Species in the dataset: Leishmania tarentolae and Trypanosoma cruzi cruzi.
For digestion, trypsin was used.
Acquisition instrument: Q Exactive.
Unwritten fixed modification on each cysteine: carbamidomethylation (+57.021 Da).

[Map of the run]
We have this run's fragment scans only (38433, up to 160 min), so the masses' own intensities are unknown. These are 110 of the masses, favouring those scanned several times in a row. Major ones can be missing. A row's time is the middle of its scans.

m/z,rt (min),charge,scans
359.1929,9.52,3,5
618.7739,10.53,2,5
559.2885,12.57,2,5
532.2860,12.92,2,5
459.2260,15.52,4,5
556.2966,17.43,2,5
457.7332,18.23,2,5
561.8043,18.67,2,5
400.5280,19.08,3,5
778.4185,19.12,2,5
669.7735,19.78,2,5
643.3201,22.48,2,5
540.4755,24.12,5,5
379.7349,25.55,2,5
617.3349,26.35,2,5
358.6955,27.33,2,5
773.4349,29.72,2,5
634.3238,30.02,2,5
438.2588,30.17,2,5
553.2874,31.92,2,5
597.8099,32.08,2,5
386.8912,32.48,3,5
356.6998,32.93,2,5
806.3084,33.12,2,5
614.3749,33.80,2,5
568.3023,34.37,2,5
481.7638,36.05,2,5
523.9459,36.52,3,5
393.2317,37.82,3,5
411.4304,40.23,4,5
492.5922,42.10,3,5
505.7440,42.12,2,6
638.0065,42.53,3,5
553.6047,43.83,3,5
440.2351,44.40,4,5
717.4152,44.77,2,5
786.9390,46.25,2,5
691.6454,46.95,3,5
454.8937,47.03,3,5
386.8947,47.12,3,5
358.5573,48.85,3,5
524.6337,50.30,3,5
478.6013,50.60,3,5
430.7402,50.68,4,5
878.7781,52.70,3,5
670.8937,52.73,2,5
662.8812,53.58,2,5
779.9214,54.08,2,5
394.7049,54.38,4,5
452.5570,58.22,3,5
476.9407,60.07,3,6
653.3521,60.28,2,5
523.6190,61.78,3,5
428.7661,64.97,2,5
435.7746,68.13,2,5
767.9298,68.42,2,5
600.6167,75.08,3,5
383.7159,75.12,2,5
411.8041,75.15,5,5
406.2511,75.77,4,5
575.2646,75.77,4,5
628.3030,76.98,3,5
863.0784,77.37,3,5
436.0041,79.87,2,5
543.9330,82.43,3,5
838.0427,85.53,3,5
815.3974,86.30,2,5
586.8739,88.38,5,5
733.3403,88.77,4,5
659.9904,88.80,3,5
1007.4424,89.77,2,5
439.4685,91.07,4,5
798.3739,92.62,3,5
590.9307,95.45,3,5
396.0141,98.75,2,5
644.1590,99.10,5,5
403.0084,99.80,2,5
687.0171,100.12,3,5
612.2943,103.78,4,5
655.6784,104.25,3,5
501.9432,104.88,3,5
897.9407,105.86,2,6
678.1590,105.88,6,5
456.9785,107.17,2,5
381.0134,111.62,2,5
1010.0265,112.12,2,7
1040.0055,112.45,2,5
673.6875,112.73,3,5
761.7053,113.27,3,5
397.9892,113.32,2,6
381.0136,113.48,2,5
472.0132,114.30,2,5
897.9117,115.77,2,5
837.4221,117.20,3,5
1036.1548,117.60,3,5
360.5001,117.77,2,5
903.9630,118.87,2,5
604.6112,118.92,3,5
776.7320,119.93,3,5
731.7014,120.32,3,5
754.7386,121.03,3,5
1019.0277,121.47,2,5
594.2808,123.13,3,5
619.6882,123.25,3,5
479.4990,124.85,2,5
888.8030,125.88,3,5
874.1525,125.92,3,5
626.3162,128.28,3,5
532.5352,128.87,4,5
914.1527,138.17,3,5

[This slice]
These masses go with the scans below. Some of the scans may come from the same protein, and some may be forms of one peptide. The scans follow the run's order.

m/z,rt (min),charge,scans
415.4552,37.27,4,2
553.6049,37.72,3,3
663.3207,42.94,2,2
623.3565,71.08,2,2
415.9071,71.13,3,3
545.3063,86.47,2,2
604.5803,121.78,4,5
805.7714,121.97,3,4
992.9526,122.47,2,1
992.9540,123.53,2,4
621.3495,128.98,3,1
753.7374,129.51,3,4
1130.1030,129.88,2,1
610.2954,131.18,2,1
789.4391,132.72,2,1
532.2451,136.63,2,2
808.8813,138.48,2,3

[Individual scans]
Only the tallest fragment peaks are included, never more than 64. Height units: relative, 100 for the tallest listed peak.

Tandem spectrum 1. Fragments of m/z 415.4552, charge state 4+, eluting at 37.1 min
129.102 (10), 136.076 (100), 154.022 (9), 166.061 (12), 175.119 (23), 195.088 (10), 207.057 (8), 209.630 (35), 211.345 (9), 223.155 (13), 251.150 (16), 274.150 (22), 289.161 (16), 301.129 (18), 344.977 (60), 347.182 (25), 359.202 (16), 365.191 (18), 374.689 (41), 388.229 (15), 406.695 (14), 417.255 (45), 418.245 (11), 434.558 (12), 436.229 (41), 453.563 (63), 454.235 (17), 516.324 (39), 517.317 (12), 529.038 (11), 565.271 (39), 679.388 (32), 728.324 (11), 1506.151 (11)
ID: YHGPERTVGDESRR
Estimated probability: 90%
Other contenders: -
Protein: Uncharacterized protein (LtaPh_2719700, A0A640KKQ5, Leishmania tarentolae)
Fragment matches: immonium Y (136.076), y1 (175.119), y3++ (209.630), y4++ (274.150), b2 (301.129), y13++++ (374.689), y3 (418.245), y11+++ (434.558), y12+++ (453.563)
Probably mixed in: HLNAEYVNRK (3+), giving b2 (251.150), b3 (365.191), y3 (417.255), b4 (436.229), y4 (516.324), b5 (565.271), y5 (679.388)

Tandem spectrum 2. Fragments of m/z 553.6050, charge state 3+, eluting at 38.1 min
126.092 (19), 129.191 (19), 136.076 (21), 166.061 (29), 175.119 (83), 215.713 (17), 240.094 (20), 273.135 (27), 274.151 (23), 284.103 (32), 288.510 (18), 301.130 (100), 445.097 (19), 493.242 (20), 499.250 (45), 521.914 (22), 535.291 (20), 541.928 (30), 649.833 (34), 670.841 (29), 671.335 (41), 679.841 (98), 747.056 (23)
Same neutral mass as scan 1, in a different charge state. The peaks in common include scan 1's b2, y1 and y4++.
ID: YHGPERTVGDESRR
Estimated probability: 90%
Other contenders: -
Protein: Uncharacterized protein (LtaPh_2719700, A0A640KKQ5, Leishmania tarentolae)
Fragment matches: immonium Y (136.076), y1 (175.119), a2 (273.135), y4++ (274.151), b2 (301.130), b9++ (499.250), y12-H2O++ (670.841), y12-NH3++ (671.335), y12++ (679.841)

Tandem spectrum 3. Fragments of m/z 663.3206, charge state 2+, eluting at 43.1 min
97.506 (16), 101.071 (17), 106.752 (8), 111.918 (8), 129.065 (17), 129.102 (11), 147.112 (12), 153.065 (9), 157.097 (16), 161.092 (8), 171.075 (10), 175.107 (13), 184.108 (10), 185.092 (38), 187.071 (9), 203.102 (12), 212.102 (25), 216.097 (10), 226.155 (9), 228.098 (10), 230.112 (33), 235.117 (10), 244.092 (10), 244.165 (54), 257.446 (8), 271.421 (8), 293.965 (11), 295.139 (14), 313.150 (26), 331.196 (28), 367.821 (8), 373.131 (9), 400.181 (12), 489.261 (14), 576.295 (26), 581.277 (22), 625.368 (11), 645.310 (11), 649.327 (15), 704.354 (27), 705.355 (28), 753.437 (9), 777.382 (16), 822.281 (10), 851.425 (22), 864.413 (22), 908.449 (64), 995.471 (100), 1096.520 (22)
ID: GATTSGFQSSASPK
Estimated probability: 99%
Other contenders: -
Protein: Uncharacterized protein (C3747_69g189, A0A2V2WPM4, Trypanosoma cruzi)
Fragment matches: a2 (101.071), b2 (129.065), y1-H2O (129.102), y1 (147.112), int. SP-CO (157.097), int. TT-CO (175.107), int. SP (185.092), int. TT (203.102), b3-H2O (212.102), int. QS (216.097), y2-H2O (226.155), b3 (230.112), y2 (244.165), b4-H2O (313.150), y3 (331.196), b5-H2O (400.181), y5 (489.261), y6 (576.295), y7 (704.354), y8 (851.425), y9 (908.449), y10 (995.471), y11 (1096.520)

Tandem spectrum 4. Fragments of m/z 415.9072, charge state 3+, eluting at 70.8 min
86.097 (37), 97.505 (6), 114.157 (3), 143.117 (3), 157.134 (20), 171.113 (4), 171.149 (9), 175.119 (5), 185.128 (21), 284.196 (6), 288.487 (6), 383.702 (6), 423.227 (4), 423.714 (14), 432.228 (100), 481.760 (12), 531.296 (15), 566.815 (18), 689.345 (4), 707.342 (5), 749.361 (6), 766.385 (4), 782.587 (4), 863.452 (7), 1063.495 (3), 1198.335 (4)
ID: LAVVPGSSFGRR
Estimated probability: 99%
Other contenders: -
Protein: Uncharacterized protein (C4B63_31g65, A0A2V2VD20, Trypanosoma cruzi)
Fragment matches: immonium L/I (86.097), int. AV-CO (143.117), a2 (157.134), int. AV (171.113), y1 (175.119), b2 (185.128), b3 (284.196), y7++ (383.702), y8-H2O++ (423.227), y8-NH3++ (423.714), y8++ (432.228), y9++ (481.760), y10++ (531.296), y11++ (566.815), y7-NH3 (749.361), y8 (863.452)

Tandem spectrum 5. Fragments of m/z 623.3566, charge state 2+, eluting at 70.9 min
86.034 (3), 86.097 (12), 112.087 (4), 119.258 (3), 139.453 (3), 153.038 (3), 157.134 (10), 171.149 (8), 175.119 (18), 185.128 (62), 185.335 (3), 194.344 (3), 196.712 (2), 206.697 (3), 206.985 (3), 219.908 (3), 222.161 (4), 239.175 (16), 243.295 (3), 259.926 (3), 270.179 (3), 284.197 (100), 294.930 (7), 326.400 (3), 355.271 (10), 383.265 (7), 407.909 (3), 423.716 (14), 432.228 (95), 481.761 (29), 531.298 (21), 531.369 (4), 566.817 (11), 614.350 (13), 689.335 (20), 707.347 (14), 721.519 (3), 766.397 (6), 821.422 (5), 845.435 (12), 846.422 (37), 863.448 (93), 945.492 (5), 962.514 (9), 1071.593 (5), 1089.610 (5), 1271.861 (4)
The same neutral mass as scan 4, at another charge and at about the same time. Recurring here: scan 4's b2, b3, y1, y8, y8++, y9++, y10++ and y11++.
ID: LAVVPGSSFGRR
Estimated probability: 99%
Other contenders: -
Protein: Uncharacterized protein (C4B63_31g65, A0A2V2VD20, Trypanosoma cruzi)
Fragment matches: immonium L/I (86.097), immonium R-NH3 (112.087), a2 (157.134), y1 (175.119), b2 (185.128), int. AVV (270.179), b3 (284.197), a4 (355.271), b4 (383.265), y8-NH3++ (423.716), y8++ (432.228), y9++ (481.761), y10++ (531.298), y11++ (566.817), precursor-H2O++ (614.350), y7 (766.397), y8-H2O (845.435), y8-NH3 (846.422), y8 (863.448), y9-NH3 (945.492), y9 (962.514), b11 (1071.593)

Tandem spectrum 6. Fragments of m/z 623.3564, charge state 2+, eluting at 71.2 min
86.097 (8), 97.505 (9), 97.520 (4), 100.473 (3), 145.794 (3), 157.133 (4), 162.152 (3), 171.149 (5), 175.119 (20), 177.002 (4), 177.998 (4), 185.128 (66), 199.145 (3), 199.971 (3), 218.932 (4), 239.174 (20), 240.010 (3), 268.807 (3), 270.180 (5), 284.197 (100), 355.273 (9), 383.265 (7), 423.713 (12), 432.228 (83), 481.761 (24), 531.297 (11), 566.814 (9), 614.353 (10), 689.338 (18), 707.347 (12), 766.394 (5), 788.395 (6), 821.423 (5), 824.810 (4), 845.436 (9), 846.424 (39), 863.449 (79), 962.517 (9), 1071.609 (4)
Same precursor as scan 5 and at about the same time. Recurring here: that scan's y1, y7, y8, y8++, y9, y9++, y10++ and y11++.
ID: LAVVPGSSFGRR
Estimated probability: 99%
Other contenders: -
Protein: Uncharacterized protein (C4B63_31g65, A0A2V2VD20, Trypanosoma cruzi)
Fragment matches: immonium L/I (86.097), a2 (157.133), int. VV-CO (171.149), y1 (175.119), b2 (185.128), int. VV (199.145), int. AVV (270.180), b3 (284.197), a4 (355.273), b4 (383.265), y8-NH3++ (423.713), y8++ (432.228), y9++ (481.761), y10++ (531.297), y11++ (566.814), precursor-H2O++ (614.353), y7 (766.394), y8-H2O (845.436), y8-NH3 (846.424), y8 (863.449), y9 (962.517)

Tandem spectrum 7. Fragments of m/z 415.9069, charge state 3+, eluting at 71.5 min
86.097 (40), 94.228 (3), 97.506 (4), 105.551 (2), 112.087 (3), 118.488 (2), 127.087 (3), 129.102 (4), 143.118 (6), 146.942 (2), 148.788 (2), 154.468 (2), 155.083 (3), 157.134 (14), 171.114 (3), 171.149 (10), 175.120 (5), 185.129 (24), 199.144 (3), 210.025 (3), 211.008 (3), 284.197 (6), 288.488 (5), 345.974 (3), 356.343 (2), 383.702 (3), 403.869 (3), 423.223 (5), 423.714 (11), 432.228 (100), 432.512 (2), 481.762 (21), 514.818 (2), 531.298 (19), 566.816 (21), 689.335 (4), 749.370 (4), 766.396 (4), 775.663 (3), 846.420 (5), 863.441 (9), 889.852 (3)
The same neutral mass as scan 5, at another charge. The peaks in common include that scan's b3, y1, y7, y8, y8++, y9++, y10++ and y11++.
ID: LAVVPGSSFGRR
Estimated probability: 99%
Other contenders: -
Protein: Uncharacterized protein (C4B63_31g65, A0A2V2VD20, Trypanosoma cruzi)
Fragment matches: immonium L/I (86.097), immonium R-NH3 (112.087), int. PG-CO (127.087), int. AV-CO (143.118), int. PG (155.083), a2 (157.134), int. AV (171.114), int. VV-CO (171.149), y1 (175.120), b2 (185.129), int. VV (199.144), b3 (284.197), y7++ (383.702), y8-H2O++ (423.223), y8-NH3++ (423.714), y8++ (432.228), y9++ (481.762), y10++ (531.298), y11++ (566.816), y7-NH3 (749.370), y7 (766.396), y8-NH3 (846.420), y8 (863.441)

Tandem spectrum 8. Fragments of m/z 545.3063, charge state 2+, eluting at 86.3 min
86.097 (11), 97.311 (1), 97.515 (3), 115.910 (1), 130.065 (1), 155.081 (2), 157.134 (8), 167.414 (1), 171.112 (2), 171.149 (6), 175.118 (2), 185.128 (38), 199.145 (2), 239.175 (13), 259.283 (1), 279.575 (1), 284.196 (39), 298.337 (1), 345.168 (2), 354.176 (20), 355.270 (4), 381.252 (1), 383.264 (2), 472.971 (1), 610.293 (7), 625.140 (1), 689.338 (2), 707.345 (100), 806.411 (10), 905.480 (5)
Relative to scan 6, this peptide measures about 156.10 Da lighter. Shared peaks include that scan's b2, b3, b4 and y1. Moved by the same mass, divided by the ion's charge: that scan's y7 to 610.293 (y6 here), y8 to 707.345 (y7 here), y8++ to 354.176 (y7++ here), y9 to 806.411 (y8 here).
ID: LAVVPGSSFGR
Estimated probability: 99%
Other contenders: -
Protein: Uncharacterized protein (C4B63_31g65, A0A2V2VD20, Trypanosoma cruzi)
Fragment matches: immonium L/I (86.097), int. PG (155.081), a2 (157.134), int. AV (171.112), int. VV-CO (171.149), y1 (175.118), b2 (185.128), int. VV (199.145), b3 (284.196), y7-H2O++ (345.168), y7++ (354.176), a4 (355.270), b4 (383.264), y6 (610.293), y7-H2O (689.338), y7 (707.345), y8 (806.411), y9 (905.480)

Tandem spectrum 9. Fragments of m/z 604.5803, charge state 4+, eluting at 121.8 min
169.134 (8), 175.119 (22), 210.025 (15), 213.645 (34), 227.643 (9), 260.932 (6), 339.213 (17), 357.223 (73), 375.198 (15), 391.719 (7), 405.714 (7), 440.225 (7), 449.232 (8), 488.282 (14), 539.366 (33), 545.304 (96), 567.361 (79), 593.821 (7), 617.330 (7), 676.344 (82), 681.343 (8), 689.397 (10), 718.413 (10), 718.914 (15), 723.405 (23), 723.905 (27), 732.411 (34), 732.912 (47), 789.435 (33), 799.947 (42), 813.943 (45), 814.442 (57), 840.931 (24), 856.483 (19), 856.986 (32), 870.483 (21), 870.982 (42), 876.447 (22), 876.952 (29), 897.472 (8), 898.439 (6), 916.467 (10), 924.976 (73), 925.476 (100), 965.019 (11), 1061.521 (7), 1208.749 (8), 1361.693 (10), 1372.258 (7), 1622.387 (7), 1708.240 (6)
ID: RVTPLPAYRPPQSYLMGLAER
Estimated probability: 99%
Other contenders: -
Protein: Uncharacterized protein (C4B63_31g65, A0A2V2VD20, Trypanosoma cruzi)
Fragment matches: y1 (175.119), b4++ (227.643), b3-H2O (339.213), b3 (357.223), y3 (375.198), y4 (488.282), a5 (539.366), y5 (545.304), b5 (567.361), y6 (676.344), y12++ (681.343), b13-H2O++ (723.405), b13-NH3++ (723.905), b13++ (732.411), b13++ isotope (732.912), y7 (789.435), b14++ (813.943), b14++ isotope (814.442), y14++ (840.931), b15++ (870.483), b15++ isotope (870.982), y15++ (876.447), y15++ isotope (876.952), y16-NH3++ (916.467), y16++ (924.976), y16++ isotope (925.476), y12 (1361.693)

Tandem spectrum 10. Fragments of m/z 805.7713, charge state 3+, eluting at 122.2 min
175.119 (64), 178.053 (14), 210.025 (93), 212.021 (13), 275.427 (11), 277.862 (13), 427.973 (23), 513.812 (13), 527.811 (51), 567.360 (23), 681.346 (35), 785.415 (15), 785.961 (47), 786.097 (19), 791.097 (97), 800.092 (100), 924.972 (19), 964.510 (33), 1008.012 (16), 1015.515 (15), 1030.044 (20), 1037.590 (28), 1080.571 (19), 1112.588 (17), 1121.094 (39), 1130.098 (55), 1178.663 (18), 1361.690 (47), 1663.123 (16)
The same neutral mass as scan 9, at another charge and at about the same time. Recurring here: scan 9's b5, y1, y12, y12++ and y16++.
ID: RVTPLPAYRPPQSYLMGLAER
Estimated probability: 90%
Other contenders: -
Protein: Uncharacterized protein (C4B63_31g65, A0A2V2VD20, Trypanosoma cruzi)
Fragment matches: y1 (175.119), b9++ (527.811), b5 (567.360), y12++ (681.346), precursor-NH3+++ (800.092), y16++ (924.972), b17++ (964.510), y18++ (1030.044), b9-NH3 (1037.590), y19++ (1080.571), b20-NH3++ (1112.588), b20++ (1121.094), y20++ (1130.098), y12 (1361.690)

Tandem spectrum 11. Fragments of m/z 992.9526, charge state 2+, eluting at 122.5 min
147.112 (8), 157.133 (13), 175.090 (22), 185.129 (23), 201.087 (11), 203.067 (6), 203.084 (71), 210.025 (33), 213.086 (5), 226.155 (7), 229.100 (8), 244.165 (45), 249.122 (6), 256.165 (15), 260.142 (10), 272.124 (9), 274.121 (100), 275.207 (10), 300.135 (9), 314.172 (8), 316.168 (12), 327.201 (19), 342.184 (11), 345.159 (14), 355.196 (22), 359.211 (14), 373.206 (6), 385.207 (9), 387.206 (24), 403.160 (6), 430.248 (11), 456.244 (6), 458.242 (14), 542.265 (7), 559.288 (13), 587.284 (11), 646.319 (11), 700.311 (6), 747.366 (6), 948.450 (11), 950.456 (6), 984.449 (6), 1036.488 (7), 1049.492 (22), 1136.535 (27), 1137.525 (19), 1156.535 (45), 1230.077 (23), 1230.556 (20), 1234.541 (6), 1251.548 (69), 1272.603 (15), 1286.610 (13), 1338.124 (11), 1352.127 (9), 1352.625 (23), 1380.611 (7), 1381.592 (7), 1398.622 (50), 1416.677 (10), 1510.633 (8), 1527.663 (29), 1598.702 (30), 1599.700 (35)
ID: AMALAEFN[+0.9840]STSNTSWEPK
Estimated probability: 98%
Other contenders: -
Protein: Uncharacterized protein (C4B63_31g65, A0A2V2VD20, Trypanosoma cruzi)
Fragment matches: y1 (147.112), int. AL-CO (157.133), a2 (175.090), int. AL (185.129), int. AE (201.087), int. N[+0.9840]S (203.067), b2 (203.084), y2-H2O (226.155), y2 (244.165), int. ALA (256.165), b3 (274.121), int. LAE (314.172), int. MAL (316.168), y3-H2O (355.196), a4 (359.211), y3 (373.206), int. ALAE (385.207), b4 (387.206), int. SWE (403.160), a5 (430.248), b5 (458.242), y4-NH3 (542.265), y4 (559.288), b6 (587.284), y5 (646.319), y6 (747.366), y8 (948.450), y9 (1049.492), y11 (1251.548), y12-H2O (1380.611), y12-NH3 (1381.592), y12 (1398.622), y13-NH3 (1510.633), y13 (1527.663), y14 (1598.702), y14 isotope (1599.700)

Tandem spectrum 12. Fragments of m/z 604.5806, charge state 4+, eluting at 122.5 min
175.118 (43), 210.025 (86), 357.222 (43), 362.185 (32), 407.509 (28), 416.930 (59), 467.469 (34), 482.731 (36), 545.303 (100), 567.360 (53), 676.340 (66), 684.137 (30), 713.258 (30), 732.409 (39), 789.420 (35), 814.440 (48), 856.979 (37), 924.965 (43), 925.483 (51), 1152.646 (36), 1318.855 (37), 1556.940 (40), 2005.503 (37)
Same precursor as scan 9. Shared peaks include that scan's b3, b5, b13++, y1, y5, y6, y7 and y16++.
ID: RVTPLPAYRPPQSYLMGLAER
Estimated probability: 90%
Other contenders: -
Protein: Uncharacterized protein (C4B63_31g65, A0A2V2VD20, Trypanosoma cruzi)
Fragment matches: y1 (175.118), b3 (357.222), y5 (545.303), b5 (567.360), y6 (676.340), b13++ (732.409), y7 (789.420), y16++ (924.965)

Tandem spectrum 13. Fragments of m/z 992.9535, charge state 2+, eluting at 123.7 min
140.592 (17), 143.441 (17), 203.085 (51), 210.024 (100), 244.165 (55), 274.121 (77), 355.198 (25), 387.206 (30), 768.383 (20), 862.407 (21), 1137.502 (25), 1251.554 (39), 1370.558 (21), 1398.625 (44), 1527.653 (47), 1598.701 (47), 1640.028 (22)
Same precursor as scan 11. A modification may sit on another residue here, which would move the fragments between the two sites. The peaks in common include that scan's b2, b3, b4, y2, y11, y12, y13 and y14.
ID: AMALAEFNSTSN[+0.9840]TSWEPK
Estimated probability: 90%
Other contenders: -
Protein: Uncharacterized protein (C4B63_31g65, A0A2V2VD20, Trypanosoma cruzi)
Fragment matches: b2 (203.085), y2 (244.165), b3 (274.121), y3-H2O (355.198), b4 (387.206), y7 (862.407), y10 (1137.502), y11 (1251.554), y12 (1398.625), y13 (1527.653), y14 (1598.701)

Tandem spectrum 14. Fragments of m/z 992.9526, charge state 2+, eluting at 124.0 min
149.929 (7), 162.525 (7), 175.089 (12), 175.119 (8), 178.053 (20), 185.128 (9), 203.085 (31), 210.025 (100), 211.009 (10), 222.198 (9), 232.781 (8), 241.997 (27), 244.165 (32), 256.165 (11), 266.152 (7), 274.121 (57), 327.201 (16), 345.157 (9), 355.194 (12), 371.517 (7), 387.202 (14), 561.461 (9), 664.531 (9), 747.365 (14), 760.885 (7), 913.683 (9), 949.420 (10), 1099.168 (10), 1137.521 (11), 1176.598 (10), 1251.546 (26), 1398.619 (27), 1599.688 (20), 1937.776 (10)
Same precursor as scan 11, but 2 min later. A modification may sit on another residue here, which would move the fragments between the two sites. Recurring here: scan 11's b2, b3, b4, y2, y6, y11 and y12.
ID: AMALAEFNSTSN[+0.9840]TSWEPK
Estimated probability: 98%
Other contenders: -
Protein: Uncharacterized protein (C4B63_31g65, A0A2V2VD20, Trypanosoma cruzi)
Fragment matches: a2 (175.089), int. AL (185.128), b2 (203.085), y2 (244.165), int. ALA (256.165), b3 (274.121), y3-H2O (355.194), b4 (387.202), y6 (747.365), y8 (949.420), y11 (1251.546), y12 (1398.619)

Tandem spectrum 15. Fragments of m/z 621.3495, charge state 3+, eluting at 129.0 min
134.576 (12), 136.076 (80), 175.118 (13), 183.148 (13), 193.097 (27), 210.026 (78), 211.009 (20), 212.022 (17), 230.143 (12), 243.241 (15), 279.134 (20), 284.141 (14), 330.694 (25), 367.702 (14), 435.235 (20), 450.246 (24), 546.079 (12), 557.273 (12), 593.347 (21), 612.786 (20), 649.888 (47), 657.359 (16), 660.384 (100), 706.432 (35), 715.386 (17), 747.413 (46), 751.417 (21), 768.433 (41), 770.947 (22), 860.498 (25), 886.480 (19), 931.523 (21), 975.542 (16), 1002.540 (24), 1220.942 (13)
ID: QRILQEYALSPLFGAR
Estimated probability: 90%
Other contenders: -
Protein: Uncharacterized protein (C3747_69g189, A0A2V2WPM4, Trypanosoma cruzi)
Fragment matches: b2-NH3++ (134.576), immonium Y (136.076), y1 (175.118), y6++ (330.694), y4 (450.246), y6 (660.384), y7 (747.413), b6 (768.433), y8 (860.498), b8 (1002.540)

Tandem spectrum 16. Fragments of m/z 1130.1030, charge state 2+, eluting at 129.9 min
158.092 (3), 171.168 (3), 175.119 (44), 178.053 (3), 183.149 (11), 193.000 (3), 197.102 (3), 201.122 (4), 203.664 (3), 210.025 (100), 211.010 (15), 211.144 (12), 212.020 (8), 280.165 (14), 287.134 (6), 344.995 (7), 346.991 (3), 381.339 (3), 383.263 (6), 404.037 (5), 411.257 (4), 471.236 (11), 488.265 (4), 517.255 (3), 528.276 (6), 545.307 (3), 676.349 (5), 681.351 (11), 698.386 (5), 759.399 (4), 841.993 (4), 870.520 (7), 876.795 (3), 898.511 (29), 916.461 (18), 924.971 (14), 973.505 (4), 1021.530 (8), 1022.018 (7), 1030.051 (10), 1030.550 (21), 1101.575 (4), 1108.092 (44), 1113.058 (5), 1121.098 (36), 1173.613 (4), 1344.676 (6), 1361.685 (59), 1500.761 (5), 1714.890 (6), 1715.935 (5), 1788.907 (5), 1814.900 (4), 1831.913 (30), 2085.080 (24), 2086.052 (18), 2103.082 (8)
Relative to scan 10, the neutral mass is about 156.10 Da lighter. The peaks in common include that scan's y1, y12, y12++, y16++ and y18++. Shifted by that mass: that scan's b5 to 411.257 (b4 here).
ID: VTPLPAYRPPQSYLMGLAER
Estimated probability: 90%
Other contenders: -
Protein: Uncharacterized protein (C4B63_31g65, A0A2V2VD20, Trypanosoma cruzi)
Fragment matches: y1-NH3 (158.092), y1 (175.119), int. PL-CO (183.149), b2 (201.122), int. PL (211.144), b3-H2O (280.165), y2-NH3 (287.134), a4 (383.263), b4 (411.257), y5-NH3 (528.276), y5 (545.307), y6 (676.349), y12++ (681.351), y13++ (759.399), a8 (870.520), b8 (898.511), y16-NH3++ (916.461), y16++ (924.971), y9-H2O (1021.530), y18++ (1030.051), y18++ isotope (1030.550), precursor-H2O++ (1121.098), y12-NH3 (1344.676), y12 (1361.685), y13-NH3 (1500.761), b15 (1714.890), y16-NH3 (1831.913), b19 (2085.080)

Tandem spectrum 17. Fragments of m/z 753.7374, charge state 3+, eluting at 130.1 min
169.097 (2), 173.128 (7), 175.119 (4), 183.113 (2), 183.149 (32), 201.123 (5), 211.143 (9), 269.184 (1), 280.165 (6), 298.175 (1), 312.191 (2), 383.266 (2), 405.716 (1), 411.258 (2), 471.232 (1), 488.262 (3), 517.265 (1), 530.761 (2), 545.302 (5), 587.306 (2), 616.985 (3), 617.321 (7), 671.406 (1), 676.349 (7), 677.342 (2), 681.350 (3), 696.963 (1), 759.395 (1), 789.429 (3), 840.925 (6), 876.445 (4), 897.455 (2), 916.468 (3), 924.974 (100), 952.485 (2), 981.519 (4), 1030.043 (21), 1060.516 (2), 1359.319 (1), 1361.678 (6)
The same neutral mass as scan 16, in a different charge state and at about the same time. Recurring here: scan 16's y1, y5, y6, y12, y12++, y13++, y16++ and y18++.
ID: VTPLPAYRPPQSYLMGLAER
Estimated probability: 99%
Other contenders: -
Protein: Uncharacterized protein (C4B63_31g65, A0A2V2VD20, Trypanosoma cruzi)
Fragment matches: int. PA (169.097), a2 (173.128), y1 (175.119), b2-H2O (183.113), int. PL-CO (183.149), b2 (201.123), int. PL (211.143), b3-H2O (280.165), b3 (298.175), int. TPL (312.191), a4 (383.266), b4 (411.258), int. PAYR (488.262), y5 (545.302), y6 (676.349), y12++ (681.350), y13++ (759.395), y7 (789.429), y14++ (840.925), y15++ (876.445), y16-NH3++ (916.468), y16++ (924.974), y8 (952.485), y17++ (981.519), y18++ (1030.043), y12 (1361.678)

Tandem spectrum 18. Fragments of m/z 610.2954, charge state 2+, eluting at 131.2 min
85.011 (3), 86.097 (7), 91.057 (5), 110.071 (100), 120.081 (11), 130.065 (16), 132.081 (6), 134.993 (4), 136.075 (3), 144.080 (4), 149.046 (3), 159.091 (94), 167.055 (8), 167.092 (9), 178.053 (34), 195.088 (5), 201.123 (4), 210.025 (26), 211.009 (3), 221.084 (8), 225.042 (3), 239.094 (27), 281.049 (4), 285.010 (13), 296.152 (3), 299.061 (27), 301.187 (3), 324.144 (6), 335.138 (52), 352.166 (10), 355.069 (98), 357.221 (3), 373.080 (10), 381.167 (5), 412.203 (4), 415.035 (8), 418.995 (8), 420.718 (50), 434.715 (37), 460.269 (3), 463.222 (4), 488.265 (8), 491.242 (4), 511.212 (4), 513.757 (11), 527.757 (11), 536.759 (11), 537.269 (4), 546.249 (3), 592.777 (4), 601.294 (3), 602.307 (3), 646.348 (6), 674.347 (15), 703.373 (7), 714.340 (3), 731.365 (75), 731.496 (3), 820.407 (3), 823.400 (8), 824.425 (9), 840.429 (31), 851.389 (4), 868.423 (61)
ID: RSLMWGHWF
Estimated probability: 99%
Other contenders: -
Protein: Uncharacterized protein (C4B63_31g65, A0A2V2VD20, Trypanosoma cruzi)
Fragment matches: immonium L/I (86.097), immonium H (110.071), immonium F (120.081), immonium W (159.091), int. GH-CO (167.092), int. GH (195.088), int. SL (201.123), int. HW-CO (296.152), int. HW (324.144), y2 (352.166), b3 (357.221), int. WGH (381.167), b7++ (434.715), a4 (460.269), b4 (488.265), b8++ (527.757), y4 (546.249), precursor-H2O++ (601.294), a5 (646.348), b5 (674.347), a6 (703.373), b6-NH3 (714.340), b6 (731.365), a7 (840.429), b7-NH3 (851.389), b7 (868.423)

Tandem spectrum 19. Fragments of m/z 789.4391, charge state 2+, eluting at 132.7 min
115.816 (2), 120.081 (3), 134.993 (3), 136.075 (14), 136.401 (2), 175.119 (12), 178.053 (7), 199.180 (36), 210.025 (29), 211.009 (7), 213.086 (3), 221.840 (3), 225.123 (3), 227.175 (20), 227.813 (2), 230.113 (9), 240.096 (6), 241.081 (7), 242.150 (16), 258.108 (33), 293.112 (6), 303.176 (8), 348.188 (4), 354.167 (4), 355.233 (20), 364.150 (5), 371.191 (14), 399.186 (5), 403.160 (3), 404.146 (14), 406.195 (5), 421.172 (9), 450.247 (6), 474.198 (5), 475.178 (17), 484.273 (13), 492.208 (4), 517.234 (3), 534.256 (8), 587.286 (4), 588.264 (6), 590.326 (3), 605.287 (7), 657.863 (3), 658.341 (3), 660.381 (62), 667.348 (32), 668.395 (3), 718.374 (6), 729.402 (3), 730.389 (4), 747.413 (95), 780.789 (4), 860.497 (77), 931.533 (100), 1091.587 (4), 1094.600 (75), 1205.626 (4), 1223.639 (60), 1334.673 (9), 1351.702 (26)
Against scan 15, this peptide measures about 284.16 Da lighter. Recurring here: scan 15's y1, y4, y6, y7 and y8. Shifted by that mass: that scan's b6 to 484.273 (b4 here), b8 to 718.374 (b6 here).
ID: ILQEYALSPLFGAR
Estimated probability: 99%
Other contenders: -
Protein: Uncharacterized protein (C3747_69g189, A0A2V2WPM4, Trypanosoma cruzi)
Fragment matches: immonium F (120.081), immonium Y (136.075), y1 (175.119), a2 (199.180), b2 (227.175), int. QE-CO (230.113), int. QE-H2O (240.096), int. LQ (242.150), int. QE (258.108), int. EY (293.112), y3 (303.176), int. YAL (348.188), b3 (355.233), int. EYA (364.150), int. LQE (371.191), int. QEY-H2O (403.160), int. QEY (421.172), y4 (450.247), b4 (484.273), int. QEYA (492.208), int. LQEY (534.256), y6 (660.381), y12-H2O++ (667.348), b6 (718.374), y7-H2O (729.402), y7-NH3 (730.389), y7 (747.413), y8 (860.497), y9 (931.533), y10 (1094.600), y11-H2O (1205.626), y11 (1223.639), y12-NH3 (1334.673), y12 (1351.702)

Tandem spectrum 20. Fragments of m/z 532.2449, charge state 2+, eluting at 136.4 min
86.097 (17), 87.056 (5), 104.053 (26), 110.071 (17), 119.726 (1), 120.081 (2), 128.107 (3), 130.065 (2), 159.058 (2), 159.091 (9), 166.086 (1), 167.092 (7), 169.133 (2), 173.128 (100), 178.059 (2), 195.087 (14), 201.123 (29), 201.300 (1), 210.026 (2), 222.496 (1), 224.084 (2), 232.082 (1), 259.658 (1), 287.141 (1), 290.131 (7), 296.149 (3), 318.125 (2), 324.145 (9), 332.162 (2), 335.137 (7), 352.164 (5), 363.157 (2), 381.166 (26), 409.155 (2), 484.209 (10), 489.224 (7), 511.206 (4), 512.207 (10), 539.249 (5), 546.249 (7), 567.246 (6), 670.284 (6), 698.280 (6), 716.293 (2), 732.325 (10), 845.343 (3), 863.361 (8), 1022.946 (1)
Compared with scan 18, this peptide measures about 156.10 Da lighter. Recurring here: that scan's y2 and y4. Moved by the same mass: scan 18's b3 to 201.123 (b2 here), b4 to 332.162 (b3 here).
ID: SLMWGHWF
Estimated probability: 99%
Other contenders: -
Protein: Uncharacterized protein (C4B63_31g65, A0A2V2VD20, Trypanosoma cruzi)
Fragment matches: immonium L/I (86.097), immonium M (104.053), immonium H (110.071), immonium F (120.081), immonium W (159.091), y1 (166.086), int. GH-CO (167.092), a2 (173.128), int. GH (195.087), b2 (201.123), int. MW-CO (290.131), int. HW-CO (296.149), int. MW (318.125), int. HW (324.145), b3 (332.162), y2 (352.164), int. WGH (381.166), y3 (489.224), int. MWGH (512.207), y4 (546.249), int. WGHW (567.246), y5 (732.325), y6 (863.361)

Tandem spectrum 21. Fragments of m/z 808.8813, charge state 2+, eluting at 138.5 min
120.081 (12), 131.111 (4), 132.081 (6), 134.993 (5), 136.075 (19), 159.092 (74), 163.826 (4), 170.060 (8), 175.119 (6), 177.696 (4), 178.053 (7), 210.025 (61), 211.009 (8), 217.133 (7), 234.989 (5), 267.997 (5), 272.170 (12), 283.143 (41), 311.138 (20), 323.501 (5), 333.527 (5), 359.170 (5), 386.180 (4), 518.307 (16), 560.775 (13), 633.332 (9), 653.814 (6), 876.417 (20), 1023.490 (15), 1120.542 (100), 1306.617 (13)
ID: YFWPFNEDFVPR
Estimated probability: 99%
Other contenders: -
Protein: Uncharacterized protein (C3747_69g189, A0A2V2WPM4, Trypanosoma cruzi)
Fragment matches: immonium F (120.081), immonium Y (136.075), immonium W (159.092), y1 (175.119), y2 (272.170), a2 (283.143), b2 (311.138), int. PFN (359.170), y4 (518.307), y9++ (560.775), y5 (633.332), y10++ (653.814), y7 (876.417), y8 (1023.490), y9 (1120.542), y10 (1306.617)

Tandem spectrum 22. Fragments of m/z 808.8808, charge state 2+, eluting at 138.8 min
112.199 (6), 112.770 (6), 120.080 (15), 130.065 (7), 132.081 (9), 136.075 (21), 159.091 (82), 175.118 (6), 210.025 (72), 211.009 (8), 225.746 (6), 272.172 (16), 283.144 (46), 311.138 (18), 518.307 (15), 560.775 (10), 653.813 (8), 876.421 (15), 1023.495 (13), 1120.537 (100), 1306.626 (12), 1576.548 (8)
The same precursor as scan 21 and at about the same time. The peaks in common include that scan's y2, y4, y7, y8, y9, y9++, y10 and y10++.
ID: YFWPFNEDFVPR
Estimated probability: 99%
Other contenders: -
Protein: Uncharacterized protein (C3747_69g189, A0A2V2WPM4, Trypanosoma cruzi)
Fragment matches: immonium F (120.080), immonium Y (136.075), immonium W (159.091), y1 (175.118), y2 (272.172), a2 (283.144), b2 (311.138), y4 (518.307), y9++ (560.775), y10++ (653.813), y7 (876.421), y8 (1023.495), y9 (1120.537), y10 (1306.626)

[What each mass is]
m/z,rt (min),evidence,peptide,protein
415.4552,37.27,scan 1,YHGPERTVGDESRR,Uncharacterized protein (A0A640KKQ5)
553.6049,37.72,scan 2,YHGPERTVGDESRR,Uncharacterized protein (A0A640KKQ5)
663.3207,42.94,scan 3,GATTSGFQSSASPK,Uncharacterized protein (A0A2V2WPM4)
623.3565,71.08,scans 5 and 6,LAVVPGSSFGRR,Uncharacterized protein (A0A2V2VD20)
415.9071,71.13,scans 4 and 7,LAVVPGSSFGRR,Uncharacterized protein (A0A2V2VD20)
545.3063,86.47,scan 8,LAVVPGSSFGR,Uncharacterized protein (A0A2V2VD20)
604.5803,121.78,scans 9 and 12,RVTPLPAYRPPQSYLMGLAER,Uncharacterized protein (A0A2V2VD20)
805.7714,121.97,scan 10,RVTPLPAYRPPQSYLMGLAER,Uncharacterized protein (A0A2V2VD20)
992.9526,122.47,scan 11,AMALAEFN[+0.9840]STSNTSWEPK,Uncharacterized protein (A0A2V2VD20)
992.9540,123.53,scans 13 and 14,AMALAEFNSTSN[+0.9840]TSWEPK,Uncharacterized protein (A0A2V2VD20)
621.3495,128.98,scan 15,QRILQEYALSPLFGAR,Uncharacterized protein (A0A2V2WPM4)
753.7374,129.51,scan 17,VTPLPAYRPPQSYLMGLAER,Uncharacterized protein (A0A2V2VD20)
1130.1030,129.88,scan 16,VTPLPAYRPPQSYLMGLAER,Uncharacterized protein (A0A2V2VD20)
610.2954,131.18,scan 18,RSLMWGHWF,Uncharacterized protein (A0A2V2VD20)
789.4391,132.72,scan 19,ILQEYALSPLFGAR,Uncharacterized protein (A0A2V2WPM4)
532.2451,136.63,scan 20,SLMWGHWF,Uncharacterized protein (A0A2V2VD20)
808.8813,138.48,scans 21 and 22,YFWPFNEDFVPR,Uncharacterized protein (A0A2V2WPM4)

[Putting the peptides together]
- Scans 3, 15, 19, 21 and 22: 4 peptides of Uncharacterized protein (C3747_69g189, A0A2V2WPM4, Trypanosoma cruzi). These scans cover residues 46-71 and 74-89 of its 285 residues.
- Scans 4, 5, 6, 7, 8, 9, 10, 11, 12, 13, 14, 16, 17, 18 and 20: 7 peptides of Uncharacterized protein (C4B63_31g65, A0A2V2VD20, Trypanosoma cruzi). These scans cover residues 195-212 and 221-261 of its 261 residues.